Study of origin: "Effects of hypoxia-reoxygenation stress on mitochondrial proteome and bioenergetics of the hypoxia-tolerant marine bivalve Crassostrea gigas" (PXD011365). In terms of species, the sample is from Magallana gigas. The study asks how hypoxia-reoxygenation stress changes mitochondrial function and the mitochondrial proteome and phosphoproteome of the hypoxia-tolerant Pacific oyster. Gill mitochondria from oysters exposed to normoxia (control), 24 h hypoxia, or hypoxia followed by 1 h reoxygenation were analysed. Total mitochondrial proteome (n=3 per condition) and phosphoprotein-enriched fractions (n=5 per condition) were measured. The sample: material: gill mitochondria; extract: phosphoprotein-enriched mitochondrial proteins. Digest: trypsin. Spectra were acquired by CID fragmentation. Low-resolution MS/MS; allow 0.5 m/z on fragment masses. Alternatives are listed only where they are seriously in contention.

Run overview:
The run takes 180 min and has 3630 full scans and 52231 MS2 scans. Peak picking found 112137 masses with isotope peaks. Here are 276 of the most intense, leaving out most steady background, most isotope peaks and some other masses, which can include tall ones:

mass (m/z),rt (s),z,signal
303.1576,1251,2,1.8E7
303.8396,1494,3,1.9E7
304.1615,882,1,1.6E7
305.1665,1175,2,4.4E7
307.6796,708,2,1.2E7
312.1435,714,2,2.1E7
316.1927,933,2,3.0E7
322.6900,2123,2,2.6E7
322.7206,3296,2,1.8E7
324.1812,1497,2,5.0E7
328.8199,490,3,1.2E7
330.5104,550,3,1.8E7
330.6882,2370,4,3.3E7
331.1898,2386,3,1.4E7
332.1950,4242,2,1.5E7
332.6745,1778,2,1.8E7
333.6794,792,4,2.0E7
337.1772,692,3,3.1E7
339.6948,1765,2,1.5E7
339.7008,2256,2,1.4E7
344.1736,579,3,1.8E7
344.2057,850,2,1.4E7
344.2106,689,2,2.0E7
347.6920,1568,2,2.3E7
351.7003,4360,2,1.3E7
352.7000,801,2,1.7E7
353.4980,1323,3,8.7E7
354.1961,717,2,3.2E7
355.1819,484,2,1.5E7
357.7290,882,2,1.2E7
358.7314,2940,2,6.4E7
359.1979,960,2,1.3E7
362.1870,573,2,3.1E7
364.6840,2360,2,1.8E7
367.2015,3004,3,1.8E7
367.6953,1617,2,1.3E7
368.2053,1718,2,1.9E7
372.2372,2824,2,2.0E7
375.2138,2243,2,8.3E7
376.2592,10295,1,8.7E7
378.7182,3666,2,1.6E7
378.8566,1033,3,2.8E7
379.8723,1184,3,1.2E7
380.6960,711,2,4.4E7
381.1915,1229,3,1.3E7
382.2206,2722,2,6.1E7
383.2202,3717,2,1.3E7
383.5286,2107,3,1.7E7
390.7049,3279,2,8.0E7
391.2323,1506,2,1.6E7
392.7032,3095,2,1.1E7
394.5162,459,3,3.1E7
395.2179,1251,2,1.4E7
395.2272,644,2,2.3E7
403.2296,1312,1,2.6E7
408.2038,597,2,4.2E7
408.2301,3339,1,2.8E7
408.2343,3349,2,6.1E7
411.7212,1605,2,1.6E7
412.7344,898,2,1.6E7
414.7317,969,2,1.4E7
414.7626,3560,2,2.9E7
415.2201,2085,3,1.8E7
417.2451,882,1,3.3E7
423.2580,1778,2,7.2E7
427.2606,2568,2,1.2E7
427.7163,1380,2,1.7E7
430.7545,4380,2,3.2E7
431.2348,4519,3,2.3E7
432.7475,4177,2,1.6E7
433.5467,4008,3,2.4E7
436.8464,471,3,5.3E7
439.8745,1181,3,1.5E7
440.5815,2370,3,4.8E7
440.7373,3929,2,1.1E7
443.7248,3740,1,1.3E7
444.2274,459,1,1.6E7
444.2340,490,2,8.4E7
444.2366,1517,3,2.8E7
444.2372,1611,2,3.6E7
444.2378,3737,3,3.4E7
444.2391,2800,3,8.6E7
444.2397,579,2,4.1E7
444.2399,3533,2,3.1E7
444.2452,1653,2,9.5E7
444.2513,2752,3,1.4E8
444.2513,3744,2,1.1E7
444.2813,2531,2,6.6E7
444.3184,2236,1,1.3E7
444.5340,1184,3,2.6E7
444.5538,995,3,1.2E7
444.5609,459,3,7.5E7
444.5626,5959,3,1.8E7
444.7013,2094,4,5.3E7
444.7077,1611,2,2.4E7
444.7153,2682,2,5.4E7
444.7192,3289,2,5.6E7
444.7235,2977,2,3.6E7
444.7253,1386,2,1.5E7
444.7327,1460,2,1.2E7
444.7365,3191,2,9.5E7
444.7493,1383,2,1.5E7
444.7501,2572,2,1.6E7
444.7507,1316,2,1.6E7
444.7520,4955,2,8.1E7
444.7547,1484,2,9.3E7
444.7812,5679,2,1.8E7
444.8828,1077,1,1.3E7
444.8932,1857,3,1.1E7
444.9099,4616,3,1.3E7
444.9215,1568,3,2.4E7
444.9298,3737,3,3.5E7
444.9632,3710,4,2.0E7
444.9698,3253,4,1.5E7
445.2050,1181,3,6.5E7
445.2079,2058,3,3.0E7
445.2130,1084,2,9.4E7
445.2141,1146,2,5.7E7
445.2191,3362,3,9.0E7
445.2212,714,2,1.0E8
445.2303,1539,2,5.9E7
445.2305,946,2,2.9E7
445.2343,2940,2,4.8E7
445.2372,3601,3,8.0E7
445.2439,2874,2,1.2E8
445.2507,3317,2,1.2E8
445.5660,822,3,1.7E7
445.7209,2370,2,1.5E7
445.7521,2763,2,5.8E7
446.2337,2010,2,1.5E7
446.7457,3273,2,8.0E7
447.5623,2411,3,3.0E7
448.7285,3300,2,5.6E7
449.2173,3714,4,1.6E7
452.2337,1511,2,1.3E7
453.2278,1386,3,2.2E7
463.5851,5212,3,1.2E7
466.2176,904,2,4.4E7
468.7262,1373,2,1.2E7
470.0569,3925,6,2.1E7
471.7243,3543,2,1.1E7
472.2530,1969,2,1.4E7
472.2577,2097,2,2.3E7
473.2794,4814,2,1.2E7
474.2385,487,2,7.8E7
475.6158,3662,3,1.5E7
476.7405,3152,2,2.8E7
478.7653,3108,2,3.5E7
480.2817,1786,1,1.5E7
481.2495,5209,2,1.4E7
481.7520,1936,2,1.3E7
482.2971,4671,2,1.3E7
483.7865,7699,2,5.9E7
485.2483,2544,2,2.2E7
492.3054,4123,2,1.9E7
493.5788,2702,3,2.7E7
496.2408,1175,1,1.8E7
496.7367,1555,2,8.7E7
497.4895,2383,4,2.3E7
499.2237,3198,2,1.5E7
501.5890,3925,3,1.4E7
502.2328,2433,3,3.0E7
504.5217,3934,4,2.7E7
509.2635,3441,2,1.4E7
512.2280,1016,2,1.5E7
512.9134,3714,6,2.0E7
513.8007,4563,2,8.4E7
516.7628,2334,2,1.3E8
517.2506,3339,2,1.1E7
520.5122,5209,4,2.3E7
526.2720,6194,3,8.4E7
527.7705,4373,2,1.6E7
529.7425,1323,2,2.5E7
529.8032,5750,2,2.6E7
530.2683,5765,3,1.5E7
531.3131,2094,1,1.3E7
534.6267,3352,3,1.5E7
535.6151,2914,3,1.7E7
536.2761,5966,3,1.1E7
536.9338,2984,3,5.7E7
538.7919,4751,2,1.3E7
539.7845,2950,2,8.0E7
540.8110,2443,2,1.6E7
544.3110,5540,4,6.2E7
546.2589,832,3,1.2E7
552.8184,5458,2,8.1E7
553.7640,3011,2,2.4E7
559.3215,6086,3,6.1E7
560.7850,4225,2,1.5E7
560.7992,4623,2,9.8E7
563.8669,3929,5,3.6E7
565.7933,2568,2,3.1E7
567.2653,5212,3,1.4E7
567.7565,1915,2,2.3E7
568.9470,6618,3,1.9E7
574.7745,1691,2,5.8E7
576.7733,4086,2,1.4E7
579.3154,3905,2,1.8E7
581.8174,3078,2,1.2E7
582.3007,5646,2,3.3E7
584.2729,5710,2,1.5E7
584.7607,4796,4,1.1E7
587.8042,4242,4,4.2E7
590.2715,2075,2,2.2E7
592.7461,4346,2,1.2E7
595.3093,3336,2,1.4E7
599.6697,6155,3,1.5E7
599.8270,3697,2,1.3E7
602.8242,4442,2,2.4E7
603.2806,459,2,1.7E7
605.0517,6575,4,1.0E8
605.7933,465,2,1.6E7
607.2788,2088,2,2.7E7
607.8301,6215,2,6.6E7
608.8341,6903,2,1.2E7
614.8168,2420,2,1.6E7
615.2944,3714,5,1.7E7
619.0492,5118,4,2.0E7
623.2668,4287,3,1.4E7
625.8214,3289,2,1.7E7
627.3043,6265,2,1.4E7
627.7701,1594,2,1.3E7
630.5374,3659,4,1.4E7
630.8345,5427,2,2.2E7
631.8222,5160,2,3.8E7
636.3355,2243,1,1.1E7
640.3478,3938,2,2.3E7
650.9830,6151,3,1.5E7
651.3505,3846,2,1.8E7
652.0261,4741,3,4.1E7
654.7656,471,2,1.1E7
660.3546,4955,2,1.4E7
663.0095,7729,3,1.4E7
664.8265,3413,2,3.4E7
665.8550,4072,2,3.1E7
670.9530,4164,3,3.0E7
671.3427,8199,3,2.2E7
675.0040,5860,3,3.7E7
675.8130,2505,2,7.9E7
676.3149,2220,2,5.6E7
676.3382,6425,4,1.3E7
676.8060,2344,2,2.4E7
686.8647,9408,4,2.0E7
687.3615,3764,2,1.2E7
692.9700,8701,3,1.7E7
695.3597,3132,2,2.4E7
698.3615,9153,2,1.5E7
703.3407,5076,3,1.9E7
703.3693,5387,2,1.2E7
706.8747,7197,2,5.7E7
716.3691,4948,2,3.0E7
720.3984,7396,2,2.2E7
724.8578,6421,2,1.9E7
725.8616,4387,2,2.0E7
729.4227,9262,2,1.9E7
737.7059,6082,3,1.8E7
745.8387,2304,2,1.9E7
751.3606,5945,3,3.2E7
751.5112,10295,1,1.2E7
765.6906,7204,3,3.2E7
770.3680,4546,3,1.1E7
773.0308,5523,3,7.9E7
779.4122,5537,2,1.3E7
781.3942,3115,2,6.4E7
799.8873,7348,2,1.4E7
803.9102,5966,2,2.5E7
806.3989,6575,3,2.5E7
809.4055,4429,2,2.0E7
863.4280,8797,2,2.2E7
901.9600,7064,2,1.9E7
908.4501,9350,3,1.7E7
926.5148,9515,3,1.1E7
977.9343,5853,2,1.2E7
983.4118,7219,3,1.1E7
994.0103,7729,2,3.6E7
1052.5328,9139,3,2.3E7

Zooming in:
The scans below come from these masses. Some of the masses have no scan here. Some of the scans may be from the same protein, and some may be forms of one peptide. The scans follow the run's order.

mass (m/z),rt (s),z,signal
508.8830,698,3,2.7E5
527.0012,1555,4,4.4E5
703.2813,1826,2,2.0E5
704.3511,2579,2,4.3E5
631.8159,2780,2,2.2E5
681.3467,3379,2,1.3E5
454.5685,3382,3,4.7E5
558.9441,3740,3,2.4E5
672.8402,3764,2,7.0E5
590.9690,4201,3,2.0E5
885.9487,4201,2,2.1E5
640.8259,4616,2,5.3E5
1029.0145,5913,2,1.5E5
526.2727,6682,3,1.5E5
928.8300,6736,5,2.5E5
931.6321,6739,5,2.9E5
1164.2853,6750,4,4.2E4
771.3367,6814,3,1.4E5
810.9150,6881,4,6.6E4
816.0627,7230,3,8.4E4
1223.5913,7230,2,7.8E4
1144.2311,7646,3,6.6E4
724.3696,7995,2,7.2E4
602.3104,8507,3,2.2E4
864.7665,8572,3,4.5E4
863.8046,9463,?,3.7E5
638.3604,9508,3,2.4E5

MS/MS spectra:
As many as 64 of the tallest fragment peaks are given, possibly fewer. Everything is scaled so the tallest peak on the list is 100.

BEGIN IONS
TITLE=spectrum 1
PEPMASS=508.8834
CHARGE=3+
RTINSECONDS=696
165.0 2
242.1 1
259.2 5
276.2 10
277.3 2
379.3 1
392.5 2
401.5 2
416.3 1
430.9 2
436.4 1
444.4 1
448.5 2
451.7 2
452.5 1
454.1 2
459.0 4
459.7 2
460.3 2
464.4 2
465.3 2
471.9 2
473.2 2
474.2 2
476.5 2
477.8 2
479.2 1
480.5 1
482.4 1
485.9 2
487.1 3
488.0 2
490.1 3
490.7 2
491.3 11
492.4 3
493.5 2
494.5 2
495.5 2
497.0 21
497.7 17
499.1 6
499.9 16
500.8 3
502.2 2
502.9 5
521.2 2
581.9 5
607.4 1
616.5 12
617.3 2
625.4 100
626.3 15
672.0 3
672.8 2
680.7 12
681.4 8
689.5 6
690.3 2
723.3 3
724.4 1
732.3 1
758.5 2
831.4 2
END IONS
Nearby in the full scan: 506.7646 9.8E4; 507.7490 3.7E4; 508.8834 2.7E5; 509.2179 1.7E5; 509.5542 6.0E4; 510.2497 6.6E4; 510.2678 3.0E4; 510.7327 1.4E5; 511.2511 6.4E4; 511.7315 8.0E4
Peptide: FQSNTSHSDMNEK - 99%
Explained peaks: 276.2 y2+ or b2+ | 474.2 y8++ | 581.9 y10++ | 616.5 b11-H2O++ or y11-H2O++ | 625.4 y11++ or b11++ | 689.5 y12++ | 723.3 y6+ | 724.4 y6+ isotope

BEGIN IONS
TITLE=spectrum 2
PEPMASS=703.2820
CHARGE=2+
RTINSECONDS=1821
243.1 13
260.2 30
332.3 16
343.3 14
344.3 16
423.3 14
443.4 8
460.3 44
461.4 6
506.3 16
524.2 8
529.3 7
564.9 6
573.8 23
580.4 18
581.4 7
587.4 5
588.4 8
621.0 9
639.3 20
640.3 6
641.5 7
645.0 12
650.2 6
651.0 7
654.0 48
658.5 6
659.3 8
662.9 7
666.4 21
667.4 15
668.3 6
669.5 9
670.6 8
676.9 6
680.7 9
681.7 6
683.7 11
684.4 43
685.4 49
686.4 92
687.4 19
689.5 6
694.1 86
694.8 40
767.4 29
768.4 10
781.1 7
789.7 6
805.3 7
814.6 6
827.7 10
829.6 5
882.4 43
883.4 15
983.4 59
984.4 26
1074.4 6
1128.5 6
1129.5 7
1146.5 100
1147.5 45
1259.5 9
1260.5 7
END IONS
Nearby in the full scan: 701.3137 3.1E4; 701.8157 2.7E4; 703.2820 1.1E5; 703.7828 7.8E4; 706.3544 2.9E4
Peptide: VC(cam)YTDTC(cam)C(pam)GQK - 90%
Explained peaks: 243.1 b2-NH3+ | 260.2 b2+ | 332.3 y3+ | 423.3 b3+ | 506.3 y4+ or b4-H2O+ | 524.2 b4+ | 573.8 y9++ | 639.3 b5+ | 640.3 b5+ isotope | 645.0 y10-H2O++ | 654.0 y10++ | 666.4 y5+ | 694.1 parent-H2O++ | 767.4 y6+ | 768.4 y6+ isotope | 882.4 y7+ | 883.4 y7+ isotope | 983.4 y8+ | 984.4 y8+ isotope | 1074.4 b8+ | 1128.5 y9-H2O+ | 1129.5 y9-NH3+ | 1146.5 y9+ | 1147.5 y9+ isotope | 1259.5 b10+ | 1260.5 b10+ isotope

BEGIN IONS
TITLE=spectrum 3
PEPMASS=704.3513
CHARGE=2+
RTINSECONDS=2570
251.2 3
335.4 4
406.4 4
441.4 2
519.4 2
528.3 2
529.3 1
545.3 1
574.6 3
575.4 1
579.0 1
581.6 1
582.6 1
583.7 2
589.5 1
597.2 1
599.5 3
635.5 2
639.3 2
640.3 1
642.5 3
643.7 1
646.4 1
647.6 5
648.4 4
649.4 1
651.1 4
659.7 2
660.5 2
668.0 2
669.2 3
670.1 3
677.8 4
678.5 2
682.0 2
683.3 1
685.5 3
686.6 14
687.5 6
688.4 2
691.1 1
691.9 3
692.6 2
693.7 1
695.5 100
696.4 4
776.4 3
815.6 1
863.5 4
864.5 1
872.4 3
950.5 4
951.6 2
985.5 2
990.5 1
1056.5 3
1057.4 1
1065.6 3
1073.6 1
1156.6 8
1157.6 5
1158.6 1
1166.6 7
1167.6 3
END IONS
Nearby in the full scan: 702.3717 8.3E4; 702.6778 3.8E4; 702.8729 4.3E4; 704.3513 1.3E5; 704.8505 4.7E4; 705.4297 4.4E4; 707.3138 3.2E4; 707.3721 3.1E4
Peptide: QITDSSQELASTK - 99%
Explained peaks: 335.4 y3+ | 406.4 y4+ | 519.4 y5+ | 528.3 b5-NH3+ | 695.5 parent-H2O++ | 776.4 y7+ | 863.5 y8+ | 864.5 y8+ isotope | 872.4 b8-NH3+ | 950.5 y9+ | 951.6 y9+ isotope | 985.5 b9-NH3+ | 1056.5 b10-NH3+ | 1057.4 b10-NH3+ isotope | 1065.6 y10+ | 1166.6 y11+ | 1167.6 y11+ isotope

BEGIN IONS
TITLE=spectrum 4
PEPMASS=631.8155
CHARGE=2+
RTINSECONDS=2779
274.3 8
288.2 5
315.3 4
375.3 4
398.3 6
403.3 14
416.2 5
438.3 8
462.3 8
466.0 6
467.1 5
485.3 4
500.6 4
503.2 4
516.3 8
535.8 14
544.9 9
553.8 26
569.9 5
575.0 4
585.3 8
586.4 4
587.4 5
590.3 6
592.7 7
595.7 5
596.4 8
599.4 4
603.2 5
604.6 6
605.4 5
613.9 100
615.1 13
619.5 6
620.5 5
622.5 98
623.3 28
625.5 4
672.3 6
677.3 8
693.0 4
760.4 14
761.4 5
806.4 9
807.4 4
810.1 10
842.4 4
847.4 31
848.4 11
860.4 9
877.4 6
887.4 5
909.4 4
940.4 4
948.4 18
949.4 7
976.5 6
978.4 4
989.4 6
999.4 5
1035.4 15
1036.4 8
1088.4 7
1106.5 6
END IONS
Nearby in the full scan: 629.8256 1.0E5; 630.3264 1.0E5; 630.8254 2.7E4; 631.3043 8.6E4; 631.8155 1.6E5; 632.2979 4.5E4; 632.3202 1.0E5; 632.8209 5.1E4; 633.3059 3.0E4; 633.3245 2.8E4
Peptide: GVASTSEDIEVR - 99%
Explained peaks: 274.3 y2+ | 315.3 b4+ | 398.3 b5-H2O+ | 403.3 y3+ | 416.2 b5+ | 485.3 b6-H2O+ | 503.2 b6+ | 516.3 y4+ | 544.9 y10-H2O++ | 553.8 y10++ | 622.5 parent-H2O++ | 760.4 y6+ | 761.4 y6+ isotope | 842.4 b9-H2O+ | 847.4 y7+ | 848.4 y7+ isotope | 860.4 b9+ | 948.4 y8+ | 949.4 y8+ isotope | 989.4 b10+ | 1035.4 y9+ | 1036.4 y9+ isotope | 1106.5 y10+

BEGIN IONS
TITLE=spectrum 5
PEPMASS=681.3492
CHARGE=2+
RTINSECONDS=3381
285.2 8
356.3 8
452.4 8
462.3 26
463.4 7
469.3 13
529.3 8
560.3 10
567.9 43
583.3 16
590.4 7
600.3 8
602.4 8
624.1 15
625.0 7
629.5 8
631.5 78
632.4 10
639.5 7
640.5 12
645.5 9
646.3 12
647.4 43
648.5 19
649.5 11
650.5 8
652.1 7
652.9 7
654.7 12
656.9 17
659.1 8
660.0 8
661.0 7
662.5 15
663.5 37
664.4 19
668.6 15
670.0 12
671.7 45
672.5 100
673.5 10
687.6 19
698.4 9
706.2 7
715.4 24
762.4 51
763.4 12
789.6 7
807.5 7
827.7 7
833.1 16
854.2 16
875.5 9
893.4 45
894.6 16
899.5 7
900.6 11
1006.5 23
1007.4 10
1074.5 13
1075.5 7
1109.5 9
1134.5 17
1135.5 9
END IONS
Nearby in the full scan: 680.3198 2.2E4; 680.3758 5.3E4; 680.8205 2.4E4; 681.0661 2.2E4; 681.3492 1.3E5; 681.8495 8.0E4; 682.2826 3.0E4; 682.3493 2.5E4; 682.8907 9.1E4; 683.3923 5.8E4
Peptide: NLGALMN(deam)GKPMSK - 99%
Explained peaks: 285.2 b3+ | 356.3 b4+ | 452.4 b5-NH3+ | 462.3 y4+ | 463.4 y4+ isotope | 469.3 b5+ | 567.9 y11++ | 583.3 b6-NH3+ | 590.4 y5+ | 600.3 b6+ | 629.5 y6-H2O+ | 647.4 y6+ | 648.5 y6+ isotope | 672.5 parent-H2O++ | 698.4 b7-NH3+ | 715.4 b7+ | 762.4 y7+ | 763.4 y7+ isotope | 893.4 y8+ | 894.6 y8+ isotope | 900.6 b9+ | 1006.5 y9+ | 1007.4 y9+ isotope | 1134.5 y11+ | 1135.5 y11+ isotope

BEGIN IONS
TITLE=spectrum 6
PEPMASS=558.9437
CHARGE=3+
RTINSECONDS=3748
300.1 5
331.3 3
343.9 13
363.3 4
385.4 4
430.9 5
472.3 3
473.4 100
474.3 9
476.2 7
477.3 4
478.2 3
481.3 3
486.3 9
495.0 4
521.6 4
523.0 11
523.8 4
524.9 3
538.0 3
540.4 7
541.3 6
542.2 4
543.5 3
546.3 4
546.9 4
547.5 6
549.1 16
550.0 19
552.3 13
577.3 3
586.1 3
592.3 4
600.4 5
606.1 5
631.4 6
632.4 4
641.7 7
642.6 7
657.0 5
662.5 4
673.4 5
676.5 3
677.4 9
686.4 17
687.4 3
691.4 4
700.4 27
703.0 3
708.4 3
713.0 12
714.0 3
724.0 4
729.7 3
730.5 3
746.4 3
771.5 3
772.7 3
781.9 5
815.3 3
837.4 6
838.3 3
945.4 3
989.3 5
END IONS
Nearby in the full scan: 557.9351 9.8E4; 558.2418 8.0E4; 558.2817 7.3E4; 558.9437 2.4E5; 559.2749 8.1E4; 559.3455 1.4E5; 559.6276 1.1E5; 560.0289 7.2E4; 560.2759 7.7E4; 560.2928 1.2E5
Peptide: KYDGYTSC(pam)PLITSR - 90%
Explained peaks: 343.9 y6++ | 476.2 y4+ | 486.3 b8-H2O++ | 686.4 y6+ | 687.4 y6+ isotope | 700.4 a6+ | 815.3 b7+ | 989.3 b8+

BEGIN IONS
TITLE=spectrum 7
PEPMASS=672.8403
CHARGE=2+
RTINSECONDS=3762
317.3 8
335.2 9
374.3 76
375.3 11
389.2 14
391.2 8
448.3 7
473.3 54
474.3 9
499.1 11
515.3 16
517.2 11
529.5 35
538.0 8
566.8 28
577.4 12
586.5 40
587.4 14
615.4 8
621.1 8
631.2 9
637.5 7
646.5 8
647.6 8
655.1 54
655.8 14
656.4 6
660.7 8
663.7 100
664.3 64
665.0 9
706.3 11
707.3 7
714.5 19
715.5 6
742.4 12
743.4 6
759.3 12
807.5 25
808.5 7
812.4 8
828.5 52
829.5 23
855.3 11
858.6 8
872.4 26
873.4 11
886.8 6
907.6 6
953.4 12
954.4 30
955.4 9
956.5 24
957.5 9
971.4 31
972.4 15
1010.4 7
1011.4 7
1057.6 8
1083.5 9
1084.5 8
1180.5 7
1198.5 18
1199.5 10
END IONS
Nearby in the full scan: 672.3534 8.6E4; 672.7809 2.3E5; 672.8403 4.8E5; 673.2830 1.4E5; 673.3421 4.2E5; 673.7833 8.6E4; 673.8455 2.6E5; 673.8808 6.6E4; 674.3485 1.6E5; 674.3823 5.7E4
Peptide: DGDTQNQIVGGLK - 99%
Explained peaks: 317.3 y3+ | 374.3 y4+ | 375.3 y4+ isotope | 389.2 b4+ | 473.3 y5+ | 474.3 y5+ isotope | 517.2 b5+ | 529.5 y10++ | 586.5 y6+ | 587.4 y6+ isotope | 615.4 y12++ | 631.2 b6+ | 663.7 parent-H2O++ | 714.5 y7+ | 715.5 y7+ isotope | 742.4 b7-NH3+ | 743.4 b7-NH3+ isotope | 759.3 b7+ | 828.5 y8+ | 829.5 y8+ isotope | 855.3 b8-NH3+ | 872.4 b8+ | 873.4 b8+ isotope | 953.4 b9-H2O+ | 956.5 y9+ | 957.5 y9+ isotope | 971.4 b9+ | 972.4 b9+ isotope | 1010.4 b10-H2O+ | 1180.5 b12-H2O+ | 1198.5 b12+ | 1199.5 b12+ isotope

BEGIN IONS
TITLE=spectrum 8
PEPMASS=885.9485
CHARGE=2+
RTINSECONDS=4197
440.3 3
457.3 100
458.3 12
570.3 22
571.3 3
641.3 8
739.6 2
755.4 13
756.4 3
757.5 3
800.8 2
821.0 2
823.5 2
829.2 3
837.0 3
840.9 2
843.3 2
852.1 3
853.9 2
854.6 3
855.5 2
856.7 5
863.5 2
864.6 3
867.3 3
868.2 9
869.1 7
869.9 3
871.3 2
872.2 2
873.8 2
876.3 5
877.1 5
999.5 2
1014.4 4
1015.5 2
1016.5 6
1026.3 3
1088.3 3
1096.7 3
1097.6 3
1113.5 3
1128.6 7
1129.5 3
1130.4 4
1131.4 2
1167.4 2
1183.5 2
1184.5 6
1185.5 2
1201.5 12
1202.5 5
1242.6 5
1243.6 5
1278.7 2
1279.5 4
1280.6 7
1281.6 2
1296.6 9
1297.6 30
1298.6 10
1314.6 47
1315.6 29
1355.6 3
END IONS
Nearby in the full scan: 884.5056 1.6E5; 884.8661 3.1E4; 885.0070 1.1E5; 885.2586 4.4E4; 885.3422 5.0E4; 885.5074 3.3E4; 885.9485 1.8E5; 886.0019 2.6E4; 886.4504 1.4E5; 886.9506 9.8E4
Peptide: AVSSALNNC(cam)VNALPGQR - 99%
Explained peaks: 440.3 y4-NH3+ | 457.3 y4+ | 458.3 y4+ isotope | 570.3 y5+ | 571.3 y5+ isotope | 641.3 y6+ | 755.4 y7+ | 756.4 y7+ isotope | 999.5 b10-NH3+ | 1014.4 y9+ | 1015.5 y9+ isotope | 1016.5 b10+ | 1113.5 b11-NH3+ | 1128.6 y10+ | 1129.5 y10+ isotope | 1130.4 b11+ | 1131.4 b11+ isotope | 1183.5 b12-H2O+ | 1184.5 b12-NH3+ | 1185.5 b12-NH3+ isotope | 1201.5 b12+ | 1202.5 b12+ isotope | 1242.6 y11+ | 1243.6 y11+ isotope | 1296.6 b13-H2O+ | 1297.6 b13-NH3+ | 1298.6 b13-NH3+ isotope | 1314.6 b13+ | 1315.6 b13+ isotope | 1355.6 y12+

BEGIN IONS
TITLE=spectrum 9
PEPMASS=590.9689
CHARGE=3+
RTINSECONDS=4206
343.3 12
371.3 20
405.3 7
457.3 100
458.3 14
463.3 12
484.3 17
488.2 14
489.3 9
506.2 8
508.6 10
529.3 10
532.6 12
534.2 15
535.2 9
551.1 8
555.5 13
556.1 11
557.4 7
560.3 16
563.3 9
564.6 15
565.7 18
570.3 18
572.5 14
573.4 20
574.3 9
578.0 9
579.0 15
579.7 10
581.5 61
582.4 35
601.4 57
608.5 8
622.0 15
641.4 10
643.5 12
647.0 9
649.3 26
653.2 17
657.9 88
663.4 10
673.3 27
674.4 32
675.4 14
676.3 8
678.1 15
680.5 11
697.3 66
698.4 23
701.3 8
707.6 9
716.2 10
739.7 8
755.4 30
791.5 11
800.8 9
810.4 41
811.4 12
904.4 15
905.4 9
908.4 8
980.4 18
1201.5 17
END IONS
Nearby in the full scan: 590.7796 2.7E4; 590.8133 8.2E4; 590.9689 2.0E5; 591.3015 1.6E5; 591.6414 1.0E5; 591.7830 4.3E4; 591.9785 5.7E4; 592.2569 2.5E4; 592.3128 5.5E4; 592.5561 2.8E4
The same neutral mass as scan 8, in a different charge state and at about the same time. Shared peaks include that scan's b12+, y4+, y5+, y6+ and y7+.
Peptide: AVSSALNNC(cam)VNALPGQR - 99%
Explained peaks: 457.3 y4+ | 458.3 y4+ isotope | 508.6 b10++ | 529.3 b6+ | 564.6 y10++ | 565.7 b11++ | 570.3 y5+ | 601.4 b12++ | 622.0 y11++ | 641.4 y6+ | 657.9 b13++ | 697.3 b14-H2O++ | 755.4 y7+ | 800.8 y15++ | 1201.5 b12+

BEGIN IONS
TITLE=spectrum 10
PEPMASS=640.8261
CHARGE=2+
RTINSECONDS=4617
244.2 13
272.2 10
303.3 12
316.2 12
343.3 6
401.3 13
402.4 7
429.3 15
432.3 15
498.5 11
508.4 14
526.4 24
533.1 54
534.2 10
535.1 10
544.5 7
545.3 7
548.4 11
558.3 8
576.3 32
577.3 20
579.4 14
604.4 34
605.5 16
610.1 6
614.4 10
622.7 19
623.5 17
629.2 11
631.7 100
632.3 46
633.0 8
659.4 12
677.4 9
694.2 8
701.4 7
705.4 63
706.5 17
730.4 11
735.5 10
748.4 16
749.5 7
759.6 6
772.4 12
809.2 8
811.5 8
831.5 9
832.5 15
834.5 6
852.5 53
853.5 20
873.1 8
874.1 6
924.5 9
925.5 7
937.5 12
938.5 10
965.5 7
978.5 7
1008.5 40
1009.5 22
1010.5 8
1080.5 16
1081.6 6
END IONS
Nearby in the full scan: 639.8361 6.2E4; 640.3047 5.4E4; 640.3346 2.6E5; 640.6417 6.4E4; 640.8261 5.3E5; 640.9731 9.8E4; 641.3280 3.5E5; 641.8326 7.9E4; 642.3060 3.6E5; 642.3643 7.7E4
Peptide: VTN(deam)LFTATEQR - 99%
Explained peaks: 303.3 y2+ | 316.2 b3+ | 401.3 a4+ | 429.3 b4+ | 432.3 y3+ | 533.1 y4+ | 534.2 y4+ isotope | 548.4 a5+ | 558.3 b5-H2O+ | 576.3 b5+ | 604.4 y5+ | 605.5 y5+ isotope | 631.7 parent-H2O++ | 659.4 b6-H2O+ | 677.4 b6+ | 705.4 y6+ | 706.5 y6+ isotope | 730.4 b7-H2O+ | 748.4 b7+ | 749.5 b7+ isotope | 831.5 b8-H2O+ | 832.5 b8-NH3+ | 834.5 y7-H2O+ | 852.5 y7+ | 853.5 y7+ isotope | 965.5 y8+ | 978.5 b9+ | 1080.5 y9+ | 1081.6 y9+ isotope

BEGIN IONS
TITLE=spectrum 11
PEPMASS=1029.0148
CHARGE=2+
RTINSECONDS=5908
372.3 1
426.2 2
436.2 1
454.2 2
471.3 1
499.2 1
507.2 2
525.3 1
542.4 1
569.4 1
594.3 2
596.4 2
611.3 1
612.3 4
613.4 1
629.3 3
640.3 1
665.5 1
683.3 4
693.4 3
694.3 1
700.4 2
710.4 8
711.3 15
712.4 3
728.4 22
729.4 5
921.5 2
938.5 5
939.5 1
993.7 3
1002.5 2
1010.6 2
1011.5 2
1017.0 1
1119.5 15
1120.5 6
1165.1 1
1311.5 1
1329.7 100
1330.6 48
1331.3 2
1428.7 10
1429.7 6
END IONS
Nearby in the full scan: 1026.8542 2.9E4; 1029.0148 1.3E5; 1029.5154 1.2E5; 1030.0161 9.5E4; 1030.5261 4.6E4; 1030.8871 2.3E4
Peptide: AADSGNLVPLPGETVEASAMK - 90%
Explained peaks: 436.2 y4+ | 499.2 b6-NH3+ | 612.3 b7-NH3+ | 613.4 b7-NH3+ isotope | 629.3 b7+ | 710.4 b8-H2O+ | 711.3 b8-NH3+ | 712.4 b8-NH3+ isotope | 728.4 b8+ | 729.4 b8+ isotope | 921.5 b10-NH3+ | 938.5 b10+ | 939.5 b10+ isotope | 993.7 y20++ | 1119.5 y11+ | 1120.5 y11+ isotope | 1329.7 y13+ | 1330.6 y13+ isotope | 1428.7 y14+ | 1429.7 y14+ isotope

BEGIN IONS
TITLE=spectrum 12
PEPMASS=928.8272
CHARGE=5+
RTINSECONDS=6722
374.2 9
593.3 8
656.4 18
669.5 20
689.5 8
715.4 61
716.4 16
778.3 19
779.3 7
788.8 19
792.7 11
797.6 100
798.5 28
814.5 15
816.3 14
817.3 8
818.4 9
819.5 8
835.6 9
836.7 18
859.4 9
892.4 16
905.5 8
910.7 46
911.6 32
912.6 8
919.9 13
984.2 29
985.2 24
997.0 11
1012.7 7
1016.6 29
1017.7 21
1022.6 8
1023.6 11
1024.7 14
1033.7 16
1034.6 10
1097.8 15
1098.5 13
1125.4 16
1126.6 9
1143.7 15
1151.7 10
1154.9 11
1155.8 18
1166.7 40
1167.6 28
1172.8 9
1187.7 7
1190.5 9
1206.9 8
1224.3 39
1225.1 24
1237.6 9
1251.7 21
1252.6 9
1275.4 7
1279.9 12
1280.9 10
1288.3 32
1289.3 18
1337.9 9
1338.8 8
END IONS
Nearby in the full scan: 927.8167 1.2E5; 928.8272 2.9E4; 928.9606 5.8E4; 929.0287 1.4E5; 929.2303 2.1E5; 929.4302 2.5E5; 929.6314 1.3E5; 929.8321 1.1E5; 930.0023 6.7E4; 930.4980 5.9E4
Peptide: EIFHNEGIHSTSIQPEFVQDPLEEGEENKTNC(cam)ILEC(cam)GPDK - 90%
Explained peaks: 778.3 y20+++ | 797.6 b14++ | 818.4 y7+ | 910.7 b16++ | 984.2 b17++ or y25+++ | 997.0 y17++ | 1016.6 y26+++ | 1033.7 b18++ | 1097.8 b19++ | 1154.9 b20++ | 1166.7 y20++ | 1187.7 y10-H2O+ | 1224.3 y21++ | 1237.6 a11+ or b32+++ | 1288.3 y22++ | 1337.9 y23++

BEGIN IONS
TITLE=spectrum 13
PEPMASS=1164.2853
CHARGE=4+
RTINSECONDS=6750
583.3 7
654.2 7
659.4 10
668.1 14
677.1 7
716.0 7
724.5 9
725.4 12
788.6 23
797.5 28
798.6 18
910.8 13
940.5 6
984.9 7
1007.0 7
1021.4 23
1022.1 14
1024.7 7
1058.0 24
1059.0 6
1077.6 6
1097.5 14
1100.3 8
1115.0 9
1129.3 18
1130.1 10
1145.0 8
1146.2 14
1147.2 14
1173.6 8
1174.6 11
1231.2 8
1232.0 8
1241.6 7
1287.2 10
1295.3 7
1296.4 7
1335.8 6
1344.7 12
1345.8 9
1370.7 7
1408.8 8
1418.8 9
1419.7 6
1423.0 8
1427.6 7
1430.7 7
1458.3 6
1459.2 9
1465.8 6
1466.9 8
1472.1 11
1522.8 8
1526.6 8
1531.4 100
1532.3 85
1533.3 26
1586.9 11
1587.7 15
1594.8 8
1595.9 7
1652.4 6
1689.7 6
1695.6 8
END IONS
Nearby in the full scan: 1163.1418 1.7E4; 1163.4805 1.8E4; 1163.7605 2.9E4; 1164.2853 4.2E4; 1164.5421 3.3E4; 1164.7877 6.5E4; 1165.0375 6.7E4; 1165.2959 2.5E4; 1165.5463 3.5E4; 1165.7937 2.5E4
Peptide: EIFHNEGIHSTSIQPEFVQDPLEEGEENKTNC(pam)ILEC(cam)GPDK - 30%
Explained peaks: 677.1 b12++ | 797.5 b14++ | 910.8 b16++ or y15++ | 940.5 b8+ | 1021.4 y26+++ | 1077.6 b9+ | 1097.5 b19++ | 1146.2 b20-H2O++ or b30+++ | 1173.6 y20++ | 1231.2 y21++ | 1295.3 y22++ | 1344.7 y23++ | 1408.8 b25-H2O++ | 1430.7 y12-H2O+ | 1465.8 b13+ | 1531.4 y26++ | 1695.6 y29++

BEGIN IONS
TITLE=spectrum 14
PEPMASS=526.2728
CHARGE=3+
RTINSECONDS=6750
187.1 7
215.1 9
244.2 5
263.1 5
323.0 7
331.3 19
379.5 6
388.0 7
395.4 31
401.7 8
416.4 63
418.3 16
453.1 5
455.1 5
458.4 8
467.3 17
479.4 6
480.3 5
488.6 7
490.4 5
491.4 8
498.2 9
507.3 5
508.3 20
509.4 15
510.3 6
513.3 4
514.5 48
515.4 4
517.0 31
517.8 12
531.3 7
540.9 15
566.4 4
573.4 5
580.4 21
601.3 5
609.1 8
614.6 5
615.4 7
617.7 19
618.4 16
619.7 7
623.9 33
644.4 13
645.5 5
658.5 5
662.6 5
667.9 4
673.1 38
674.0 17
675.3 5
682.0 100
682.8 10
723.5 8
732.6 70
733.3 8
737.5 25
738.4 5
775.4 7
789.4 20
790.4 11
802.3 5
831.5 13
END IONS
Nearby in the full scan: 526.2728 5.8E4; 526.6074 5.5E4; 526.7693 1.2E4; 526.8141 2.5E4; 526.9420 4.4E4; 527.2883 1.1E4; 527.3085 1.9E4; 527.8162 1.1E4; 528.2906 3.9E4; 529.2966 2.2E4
Peptide: QKGDMLEMILSSPK - 99%
Explained peaks: 215.1 b4++ | 244.2 y2+ | 331.3 y3+ | 401.7 b7++ | 418.3 y4+ | 458.4 b8-H2O++ | 467.3 b8++ | 513.3 y5-H2O+ | 531.3 y5+ | 580.4 b10++ | 623.9 b11++ | 644.4 y6+ | 645.5 y6+ isotope | 673.1 b6+ | 674.0 b6+ isotope | 775.4 y7+ | 802.3 b7+

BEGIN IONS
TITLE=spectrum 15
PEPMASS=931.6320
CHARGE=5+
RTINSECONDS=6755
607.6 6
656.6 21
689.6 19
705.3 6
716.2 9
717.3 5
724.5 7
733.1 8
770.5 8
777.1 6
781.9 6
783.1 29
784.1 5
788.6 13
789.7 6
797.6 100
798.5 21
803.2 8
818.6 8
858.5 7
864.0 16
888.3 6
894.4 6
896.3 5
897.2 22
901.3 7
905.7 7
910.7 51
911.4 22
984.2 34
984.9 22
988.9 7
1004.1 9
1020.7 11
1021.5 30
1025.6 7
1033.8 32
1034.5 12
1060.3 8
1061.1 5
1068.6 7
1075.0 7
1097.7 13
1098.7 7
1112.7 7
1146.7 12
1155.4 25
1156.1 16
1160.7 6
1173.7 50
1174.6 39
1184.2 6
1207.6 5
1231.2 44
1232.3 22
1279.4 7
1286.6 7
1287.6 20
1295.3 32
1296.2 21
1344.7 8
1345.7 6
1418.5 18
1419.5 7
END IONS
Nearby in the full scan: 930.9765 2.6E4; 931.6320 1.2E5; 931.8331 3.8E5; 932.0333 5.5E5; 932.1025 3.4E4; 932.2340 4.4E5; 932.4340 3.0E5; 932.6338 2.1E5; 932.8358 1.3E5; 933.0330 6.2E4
Peptide: unknown

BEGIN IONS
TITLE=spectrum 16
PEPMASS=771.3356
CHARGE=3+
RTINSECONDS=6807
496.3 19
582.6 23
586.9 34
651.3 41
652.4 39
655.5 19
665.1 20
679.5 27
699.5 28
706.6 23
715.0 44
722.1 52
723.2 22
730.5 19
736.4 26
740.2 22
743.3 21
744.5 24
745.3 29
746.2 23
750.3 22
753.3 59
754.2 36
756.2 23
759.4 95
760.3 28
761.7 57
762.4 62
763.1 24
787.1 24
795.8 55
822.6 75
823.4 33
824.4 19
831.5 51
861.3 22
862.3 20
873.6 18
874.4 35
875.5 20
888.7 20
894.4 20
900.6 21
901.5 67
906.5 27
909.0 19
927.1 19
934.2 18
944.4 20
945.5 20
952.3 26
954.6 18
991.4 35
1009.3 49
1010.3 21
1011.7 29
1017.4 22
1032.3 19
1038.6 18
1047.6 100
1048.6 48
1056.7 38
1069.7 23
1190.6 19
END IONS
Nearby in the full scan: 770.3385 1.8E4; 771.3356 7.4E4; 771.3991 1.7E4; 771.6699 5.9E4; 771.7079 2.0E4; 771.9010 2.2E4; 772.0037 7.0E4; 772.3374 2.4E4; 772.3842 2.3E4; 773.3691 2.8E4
Peptide: TVGEASQEVMTGIGETADDMDR - 90%
Explained peaks: 586.9 b12-H2O++ | 651.3 y5+ | 706.6 y13++ | 722.1 y6+ | 723.2 y6+ isotope | 745.3 b15++ | 756.2 y14++ | 787.1 b16-H2O++ | 795.8 b16++ | 822.6 b17-H2O++ | 831.5 b17++ | 901.5 b9+ | 952.3 y8+ | 1009.3 y9+ | 1010.3 y9+ isotope | 1032.3 b10+ | 1056.7 y20++ | 1069.7 b21++ | 1190.6 b12+

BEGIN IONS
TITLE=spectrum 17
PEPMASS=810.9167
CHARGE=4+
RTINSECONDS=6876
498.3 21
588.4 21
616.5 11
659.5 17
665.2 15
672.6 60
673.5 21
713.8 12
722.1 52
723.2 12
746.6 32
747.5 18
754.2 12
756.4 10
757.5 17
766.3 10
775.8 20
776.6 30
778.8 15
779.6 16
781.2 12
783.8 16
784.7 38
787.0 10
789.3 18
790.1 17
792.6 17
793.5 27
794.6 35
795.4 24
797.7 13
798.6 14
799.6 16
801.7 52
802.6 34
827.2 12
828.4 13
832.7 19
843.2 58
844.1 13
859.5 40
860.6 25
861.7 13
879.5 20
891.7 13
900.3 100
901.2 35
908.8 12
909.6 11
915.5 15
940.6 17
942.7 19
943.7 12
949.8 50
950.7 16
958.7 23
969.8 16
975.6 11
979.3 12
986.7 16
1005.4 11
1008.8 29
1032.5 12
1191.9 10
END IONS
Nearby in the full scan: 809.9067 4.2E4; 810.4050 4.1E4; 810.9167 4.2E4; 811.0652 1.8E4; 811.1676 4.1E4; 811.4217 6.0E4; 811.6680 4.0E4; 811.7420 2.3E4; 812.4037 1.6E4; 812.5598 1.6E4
Peptide: ANQAIQMAC(cam)QNLVNPASSQQQVLSAATVVAK - 90%
Explained peaks: 498.3 b5+ | 588.4 y6+ | 659.5 y7+ | 722.1 b13++ | 746.6 y8+ | 747.5 y8+ isotope | 757.5 b7+ | 794.6 y16++ | 828.4 b8+ | 843.2 y17++ | 859.5 y9+ | 860.6 y9+ isotope | 900.3 y18++ | 949.8 y19++ | 958.7 y10+ | 1191.9 b22++

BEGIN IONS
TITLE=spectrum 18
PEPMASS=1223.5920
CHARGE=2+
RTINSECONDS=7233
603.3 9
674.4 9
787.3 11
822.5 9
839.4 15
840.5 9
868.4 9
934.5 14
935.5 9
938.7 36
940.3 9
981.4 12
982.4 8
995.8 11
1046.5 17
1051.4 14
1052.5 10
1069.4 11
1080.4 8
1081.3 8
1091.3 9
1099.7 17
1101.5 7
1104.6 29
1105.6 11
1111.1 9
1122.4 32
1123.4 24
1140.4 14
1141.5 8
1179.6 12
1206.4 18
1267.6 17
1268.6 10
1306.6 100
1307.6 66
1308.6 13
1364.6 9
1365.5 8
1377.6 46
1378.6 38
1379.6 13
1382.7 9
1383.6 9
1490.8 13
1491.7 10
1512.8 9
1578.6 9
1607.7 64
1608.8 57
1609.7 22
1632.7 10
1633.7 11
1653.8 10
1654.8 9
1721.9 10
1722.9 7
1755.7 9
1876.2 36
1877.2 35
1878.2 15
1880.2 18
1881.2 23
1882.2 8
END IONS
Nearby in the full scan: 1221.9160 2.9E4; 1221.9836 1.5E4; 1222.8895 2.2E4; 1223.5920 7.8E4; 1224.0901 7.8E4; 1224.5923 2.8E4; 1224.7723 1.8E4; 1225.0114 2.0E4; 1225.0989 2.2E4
Peptide: IIETNPGNPQDYGLFLADEDPK - 99%
Explained peaks: 603.3 y5+ | 674.4 y6+ | 787.3 y7+ | 822.5 b8-NH3+ | 839.4 b8+ | 840.5 b8+ isotope | 934.5 y8+ | 935.5 y8+ isotope | 938.7 y17++ | 1046.5 b10-H2O+ | 1101.5 y20-H2O++ | 1104.6 y10+ | 1105.6 y10+ isotope | 1179.6 b11+ | 1267.6 y11+ | 1268.6 y11+ isotope | 1364.6 y12-H2O+ | 1365.5 y12-H2O+ isotope | 1382.7 y12+ | 1383.6 y12+ isotope | 1512.8 b14+ | 1607.7 y14+ | 1608.8 y14+ isotope | 1721.9 y15+ | 1722.9 y15+ isotope

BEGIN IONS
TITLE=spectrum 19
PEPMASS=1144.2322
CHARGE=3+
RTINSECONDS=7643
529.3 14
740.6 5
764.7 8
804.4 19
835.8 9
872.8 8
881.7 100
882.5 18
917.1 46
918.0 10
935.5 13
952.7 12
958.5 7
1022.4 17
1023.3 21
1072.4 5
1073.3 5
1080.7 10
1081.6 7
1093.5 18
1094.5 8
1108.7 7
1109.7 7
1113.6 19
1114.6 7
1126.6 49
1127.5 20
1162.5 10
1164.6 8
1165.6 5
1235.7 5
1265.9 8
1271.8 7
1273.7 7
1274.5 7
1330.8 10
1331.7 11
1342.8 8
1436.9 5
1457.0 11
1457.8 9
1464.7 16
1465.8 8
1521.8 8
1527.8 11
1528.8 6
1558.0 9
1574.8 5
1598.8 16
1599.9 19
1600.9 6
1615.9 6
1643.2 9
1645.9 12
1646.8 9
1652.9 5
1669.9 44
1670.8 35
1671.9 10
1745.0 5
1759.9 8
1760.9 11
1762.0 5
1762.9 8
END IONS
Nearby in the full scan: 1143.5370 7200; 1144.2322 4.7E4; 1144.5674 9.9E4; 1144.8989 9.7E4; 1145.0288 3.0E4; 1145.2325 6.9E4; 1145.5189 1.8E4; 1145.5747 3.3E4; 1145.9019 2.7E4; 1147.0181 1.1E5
Peptide: EFIQPASQLVSAANAAAPTVGDQAASMNMNQAVK - 90%
Explained peaks: 804.4 y7+ | 835.8 b17++ | 881.7 y17++ | 917.1 y18++ | 935.5 y8+ | 952.7 y19++ | 1022.4 y9+ | 1080.7 y22++ | 1093.5 y10+ | 1094.5 y10+ isotope | 1113.6 b10+ | 1114.6 b10+ isotope | 1164.6 y11+ | 1165.6 y11+ isotope | 1265.9 y26++ | 1271.8 b12+ | 1342.8 b13+ | 1436.9 b29++ | 1464.7 y14+ | 1465.8 y14+ isotope | 1527.8 b15+ | 1528.8 b15+ isotope | 1558.0 b31++ | 1598.8 b16+ | 1599.9 b16+ isotope | 1652.9 b17-NH3+ | 1669.9 b17+ | 1670.8 b17+ isotope

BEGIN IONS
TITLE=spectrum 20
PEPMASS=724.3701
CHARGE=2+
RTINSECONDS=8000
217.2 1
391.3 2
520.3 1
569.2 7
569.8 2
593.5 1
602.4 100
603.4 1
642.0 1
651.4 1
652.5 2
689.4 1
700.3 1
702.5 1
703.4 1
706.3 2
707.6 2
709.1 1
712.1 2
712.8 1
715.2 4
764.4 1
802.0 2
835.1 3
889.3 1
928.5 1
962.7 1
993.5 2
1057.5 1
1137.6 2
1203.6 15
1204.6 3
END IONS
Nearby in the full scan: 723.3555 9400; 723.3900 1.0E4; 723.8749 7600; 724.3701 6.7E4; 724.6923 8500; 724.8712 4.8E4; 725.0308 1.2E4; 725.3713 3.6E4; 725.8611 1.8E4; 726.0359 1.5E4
Peptide: MIPINDLMEPFK - 99%
Explained peaks: 520.3 y4+ | 569.2 b5+ | 602.4 y10++ | 715.2 parent-H2O++ | 928.5 b8+ | 993.5 y8+ | 1057.5 b9+ | 1137.6 b10-NH3+ | 1203.6 y10+ | 1204.6 y10+ isotope

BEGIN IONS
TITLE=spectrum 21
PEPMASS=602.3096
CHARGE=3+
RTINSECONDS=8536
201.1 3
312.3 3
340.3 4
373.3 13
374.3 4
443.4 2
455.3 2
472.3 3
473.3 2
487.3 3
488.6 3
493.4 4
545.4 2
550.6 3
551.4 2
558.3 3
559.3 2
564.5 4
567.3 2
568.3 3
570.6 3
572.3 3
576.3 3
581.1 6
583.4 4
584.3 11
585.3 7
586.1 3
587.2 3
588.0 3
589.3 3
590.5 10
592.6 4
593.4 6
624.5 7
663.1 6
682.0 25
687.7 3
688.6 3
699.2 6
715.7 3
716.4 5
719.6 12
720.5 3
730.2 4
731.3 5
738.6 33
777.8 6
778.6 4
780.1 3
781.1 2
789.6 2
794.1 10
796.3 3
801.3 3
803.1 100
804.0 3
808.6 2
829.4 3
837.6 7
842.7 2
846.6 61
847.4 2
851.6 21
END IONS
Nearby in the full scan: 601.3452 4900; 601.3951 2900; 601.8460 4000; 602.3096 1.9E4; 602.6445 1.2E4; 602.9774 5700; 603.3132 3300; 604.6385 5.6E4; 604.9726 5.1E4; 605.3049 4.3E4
Peptide: LSELDFDVDLFHNLK - 99%
Explained peaks: 201.1 b2+ | 443.4 b4+ | 558.3 b5+ | 682.0 y11++ | 738.6 y12++ | 794.1 y13-H2O++ | 803.1 y13++ | 846.6 y14++

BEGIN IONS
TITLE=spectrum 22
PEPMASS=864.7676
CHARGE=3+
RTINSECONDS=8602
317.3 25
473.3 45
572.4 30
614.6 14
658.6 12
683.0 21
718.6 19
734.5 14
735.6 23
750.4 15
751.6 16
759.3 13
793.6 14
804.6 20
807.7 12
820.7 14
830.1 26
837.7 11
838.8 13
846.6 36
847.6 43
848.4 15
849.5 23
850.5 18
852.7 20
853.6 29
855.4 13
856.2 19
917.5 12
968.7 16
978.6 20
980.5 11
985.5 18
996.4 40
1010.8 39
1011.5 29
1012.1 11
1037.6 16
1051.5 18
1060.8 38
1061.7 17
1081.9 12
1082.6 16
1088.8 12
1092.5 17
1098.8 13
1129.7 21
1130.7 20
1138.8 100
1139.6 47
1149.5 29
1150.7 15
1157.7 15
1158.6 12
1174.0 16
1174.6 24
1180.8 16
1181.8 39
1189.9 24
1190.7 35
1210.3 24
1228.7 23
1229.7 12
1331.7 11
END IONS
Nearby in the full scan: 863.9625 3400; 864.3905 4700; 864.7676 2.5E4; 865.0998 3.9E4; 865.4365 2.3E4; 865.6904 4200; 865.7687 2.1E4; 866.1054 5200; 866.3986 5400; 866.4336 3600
Peptide: NVGSAMAQLLTAASQGNENYVGVAAR - 99%
Explained peaks: 317.3 y3+ | 473.3 y5+ | 572.4 y6+ | 658.6 b14++ | 683.0 y13++ | 718.6 y14++ | 735.6 y7+ | 759.3 b8+ | 804.6 y16++ | 849.5 y8+ | 855.4 b9-NH3+ | 917.5 y18++ | 978.6 y9+ | 985.5 b10+ | 1010.8 b20++ | 1051.5 b21-H2O++ | 1060.8 b21++ | 1082.6 y21++ | 1092.5 y10+ | 1138.8 b23++ | 1149.5 y11+ | 1150.7 y11+ isotope | 1157.7 b12+ | 1158.6 b12+ isotope | 1174.0 b24++ | 1228.7 b13+ | 1229.7 b13+ isotope

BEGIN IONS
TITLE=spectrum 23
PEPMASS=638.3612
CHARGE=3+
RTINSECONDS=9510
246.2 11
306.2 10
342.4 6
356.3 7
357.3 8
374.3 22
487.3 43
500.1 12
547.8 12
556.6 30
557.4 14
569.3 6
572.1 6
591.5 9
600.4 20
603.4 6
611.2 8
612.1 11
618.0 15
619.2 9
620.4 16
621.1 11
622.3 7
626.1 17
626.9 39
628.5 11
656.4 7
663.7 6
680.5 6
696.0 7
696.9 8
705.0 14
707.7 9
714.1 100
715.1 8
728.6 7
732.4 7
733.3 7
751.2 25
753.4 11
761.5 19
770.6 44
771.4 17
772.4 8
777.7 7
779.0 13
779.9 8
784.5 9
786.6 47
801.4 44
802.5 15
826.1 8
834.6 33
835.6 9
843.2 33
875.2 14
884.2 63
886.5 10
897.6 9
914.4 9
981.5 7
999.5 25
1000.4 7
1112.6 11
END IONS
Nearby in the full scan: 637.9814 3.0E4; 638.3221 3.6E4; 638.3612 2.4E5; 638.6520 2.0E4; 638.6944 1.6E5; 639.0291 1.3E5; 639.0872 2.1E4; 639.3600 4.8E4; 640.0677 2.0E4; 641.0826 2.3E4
Peptide: ELSQEAIDLISNLLQVK - 90%
Explained peaks: 246.2 y2+ | 357.3 y3-NH3+ | 374.3 y3+ | 487.3 y4+ | 500.1 b9++ | 547.8 b10-H2O++ | 569.3 b5-H2O+ | 591.5 b11-H2O++ | 600.4 y5+ | 628.5 y11++ | 705.0 b13-H2O++ | 714.1 b13++ | 728.6 y13++ | 753.4 b7-H2O+ | 761.5 b14-H2O++ | 770.6 b14++ | 801.4 y7+ | 802.5 y7+ isotope | 834.6 b15++ | 875.2 b16-H2O++ | 884.2 b16++ | 886.5 b8+ | 914.4 y8+ | 981.5 b9-H2O+ | 999.5 b9+ | 1000.4 b9+ isotope | 1112.6 b10+

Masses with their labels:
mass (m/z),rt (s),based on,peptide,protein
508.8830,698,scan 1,FQSNTSHSDMNEK,Caspase-7 (K1QSW8)
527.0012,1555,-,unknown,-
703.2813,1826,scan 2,VC(cam)YTDTC(cam)C(pam)GQK,Zinc transporter 1 (A0A8W8N332)
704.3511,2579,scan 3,QITDSSQELASTK,Talin-1 (A0A8W8NQ89)
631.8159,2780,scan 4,GVASTSEDIEVR,Talin-1 (A0A8W8NQ89)
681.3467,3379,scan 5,NLGALMN(deam)GKPMSK,"Sulfide:quinone oxidoreductase, mitochondrial (K1QTY5)"
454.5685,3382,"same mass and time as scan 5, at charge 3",NLGALMN(deam)GKPMSK,"Sulfide:quinone oxidoreductase, mitochondrial (K1QTY5)"
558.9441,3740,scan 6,KYDGYTSC(pam)PLITSR,"Sulfide:quinone oxidoreductase, mitochondrial (K1QTY5)"
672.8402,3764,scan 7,DGDTQNQIVGGLK,Talin-1 (A0A8W8NQ89)
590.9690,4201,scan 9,AVSSALNNC(cam)VNALPGQR,Talin-1 (A0A8W8NQ89)
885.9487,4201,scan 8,AVSSALNNC(cam)VNALPGQR,Talin-1 (A0A8W8NQ89)
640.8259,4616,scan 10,VTN(deam)LFTATEQR,3-oxoacyl-[acyl-carrier-protein] synthase (K1PR08)
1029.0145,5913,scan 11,AADSGNLVPLPGETVEASAMK,Talin-1 (A0A8W8NQ89)
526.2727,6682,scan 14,QKGDMLEMILSSPK,protein kinase C (A0A8W8HNH9)
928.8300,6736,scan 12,EIFHNEGIHSTSIQPEFVQDPLEEGEENKTNC(cam)ILEC(cam)GPDK,Zinc transporter 1 (A0A8W8N332)
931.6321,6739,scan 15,unknown,-
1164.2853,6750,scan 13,EIFHNEGIHSTSIQPEFVQDPLEEGEENKTNC(pam)ILEC(cam)GPDK (only a guess),"Zinc transporter 1 (A0A8W8N332), if the peptide is right"
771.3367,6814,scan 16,TVGEASQEVMTGIGETADDMDR,Talin-1 (A0A8W8NQ89)
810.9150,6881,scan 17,ANQAIQMAC(cam)QNLVNPASSQQQVLSAATVVAK,Talin-1 (A0A8W8NQ89)
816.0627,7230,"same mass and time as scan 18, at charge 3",IIETNPGNPQDYGLFLADEDPK,Talin-1 (A0A8W8NQ89)
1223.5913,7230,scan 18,IIETNPGNPQDYGLFLADEDPK,Talin-1 (A0A8W8NQ89)
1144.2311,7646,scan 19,EFIQPASQLVSAANAAAPTVGDQAASMNMNQAVK,Talin-1 (A0A8W8NQ89)
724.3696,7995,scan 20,MIPINDLMEPFK,Caspase-7 (K1QSW8)
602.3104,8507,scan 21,LSELDFDVDLFHNLK,Caspase-7 (K1QSW8)
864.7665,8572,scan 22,NVGSAMAQLLTAASQGNENYVGVAAR,Talin-1 (A0A8W8NQ89)
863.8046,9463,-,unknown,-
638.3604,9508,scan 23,ELSQEAIDLISNLLQVK,protein kinase C (A0A8W8HNH9)

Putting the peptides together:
- Scans 1, 20 and 21: 3 peptides of Caspase-7 (CGI_10023427, K1QSW8, Magallana gigas). These scans cover residues 100-114, 155-166 and 276-288 of its 307 residues.
- Scans 2 and 12: 2 peptides of Zinc transporter 1 (A0A8W8N332, Magallana gigas). These scans cover residues 339-389 of its 426 residues. Scan 13 may belong here too.
- Scans 3, 4, 7, 8, 9, 11, 16, 17, 18, 19 and 22: 10 peptides of Talin-1 (A0A8W8NQ89, Magallana gigas). These scans cover residues 38-59, 628-649, 978-1011, 1056-1076, 1083-1108, 1123-1134, 1177-1193, 1201-1213, 1280-1292 and 1456-1486 of its 2537 residues.
- Scans 5 and 6: 2 peptides of Sulfide:quinone oxidoreductase, mitochondrial (CGI_10002617, K1QTY5, Magallana gigas). These scans cover residues 352-378 of its 450 residues.
- Scans 14 and 23: 2 peptides of protein kinase C (A0A8W8HNH9, Magallana gigas). These scans cover residues 611-624 and 756-772 of its 837 residues.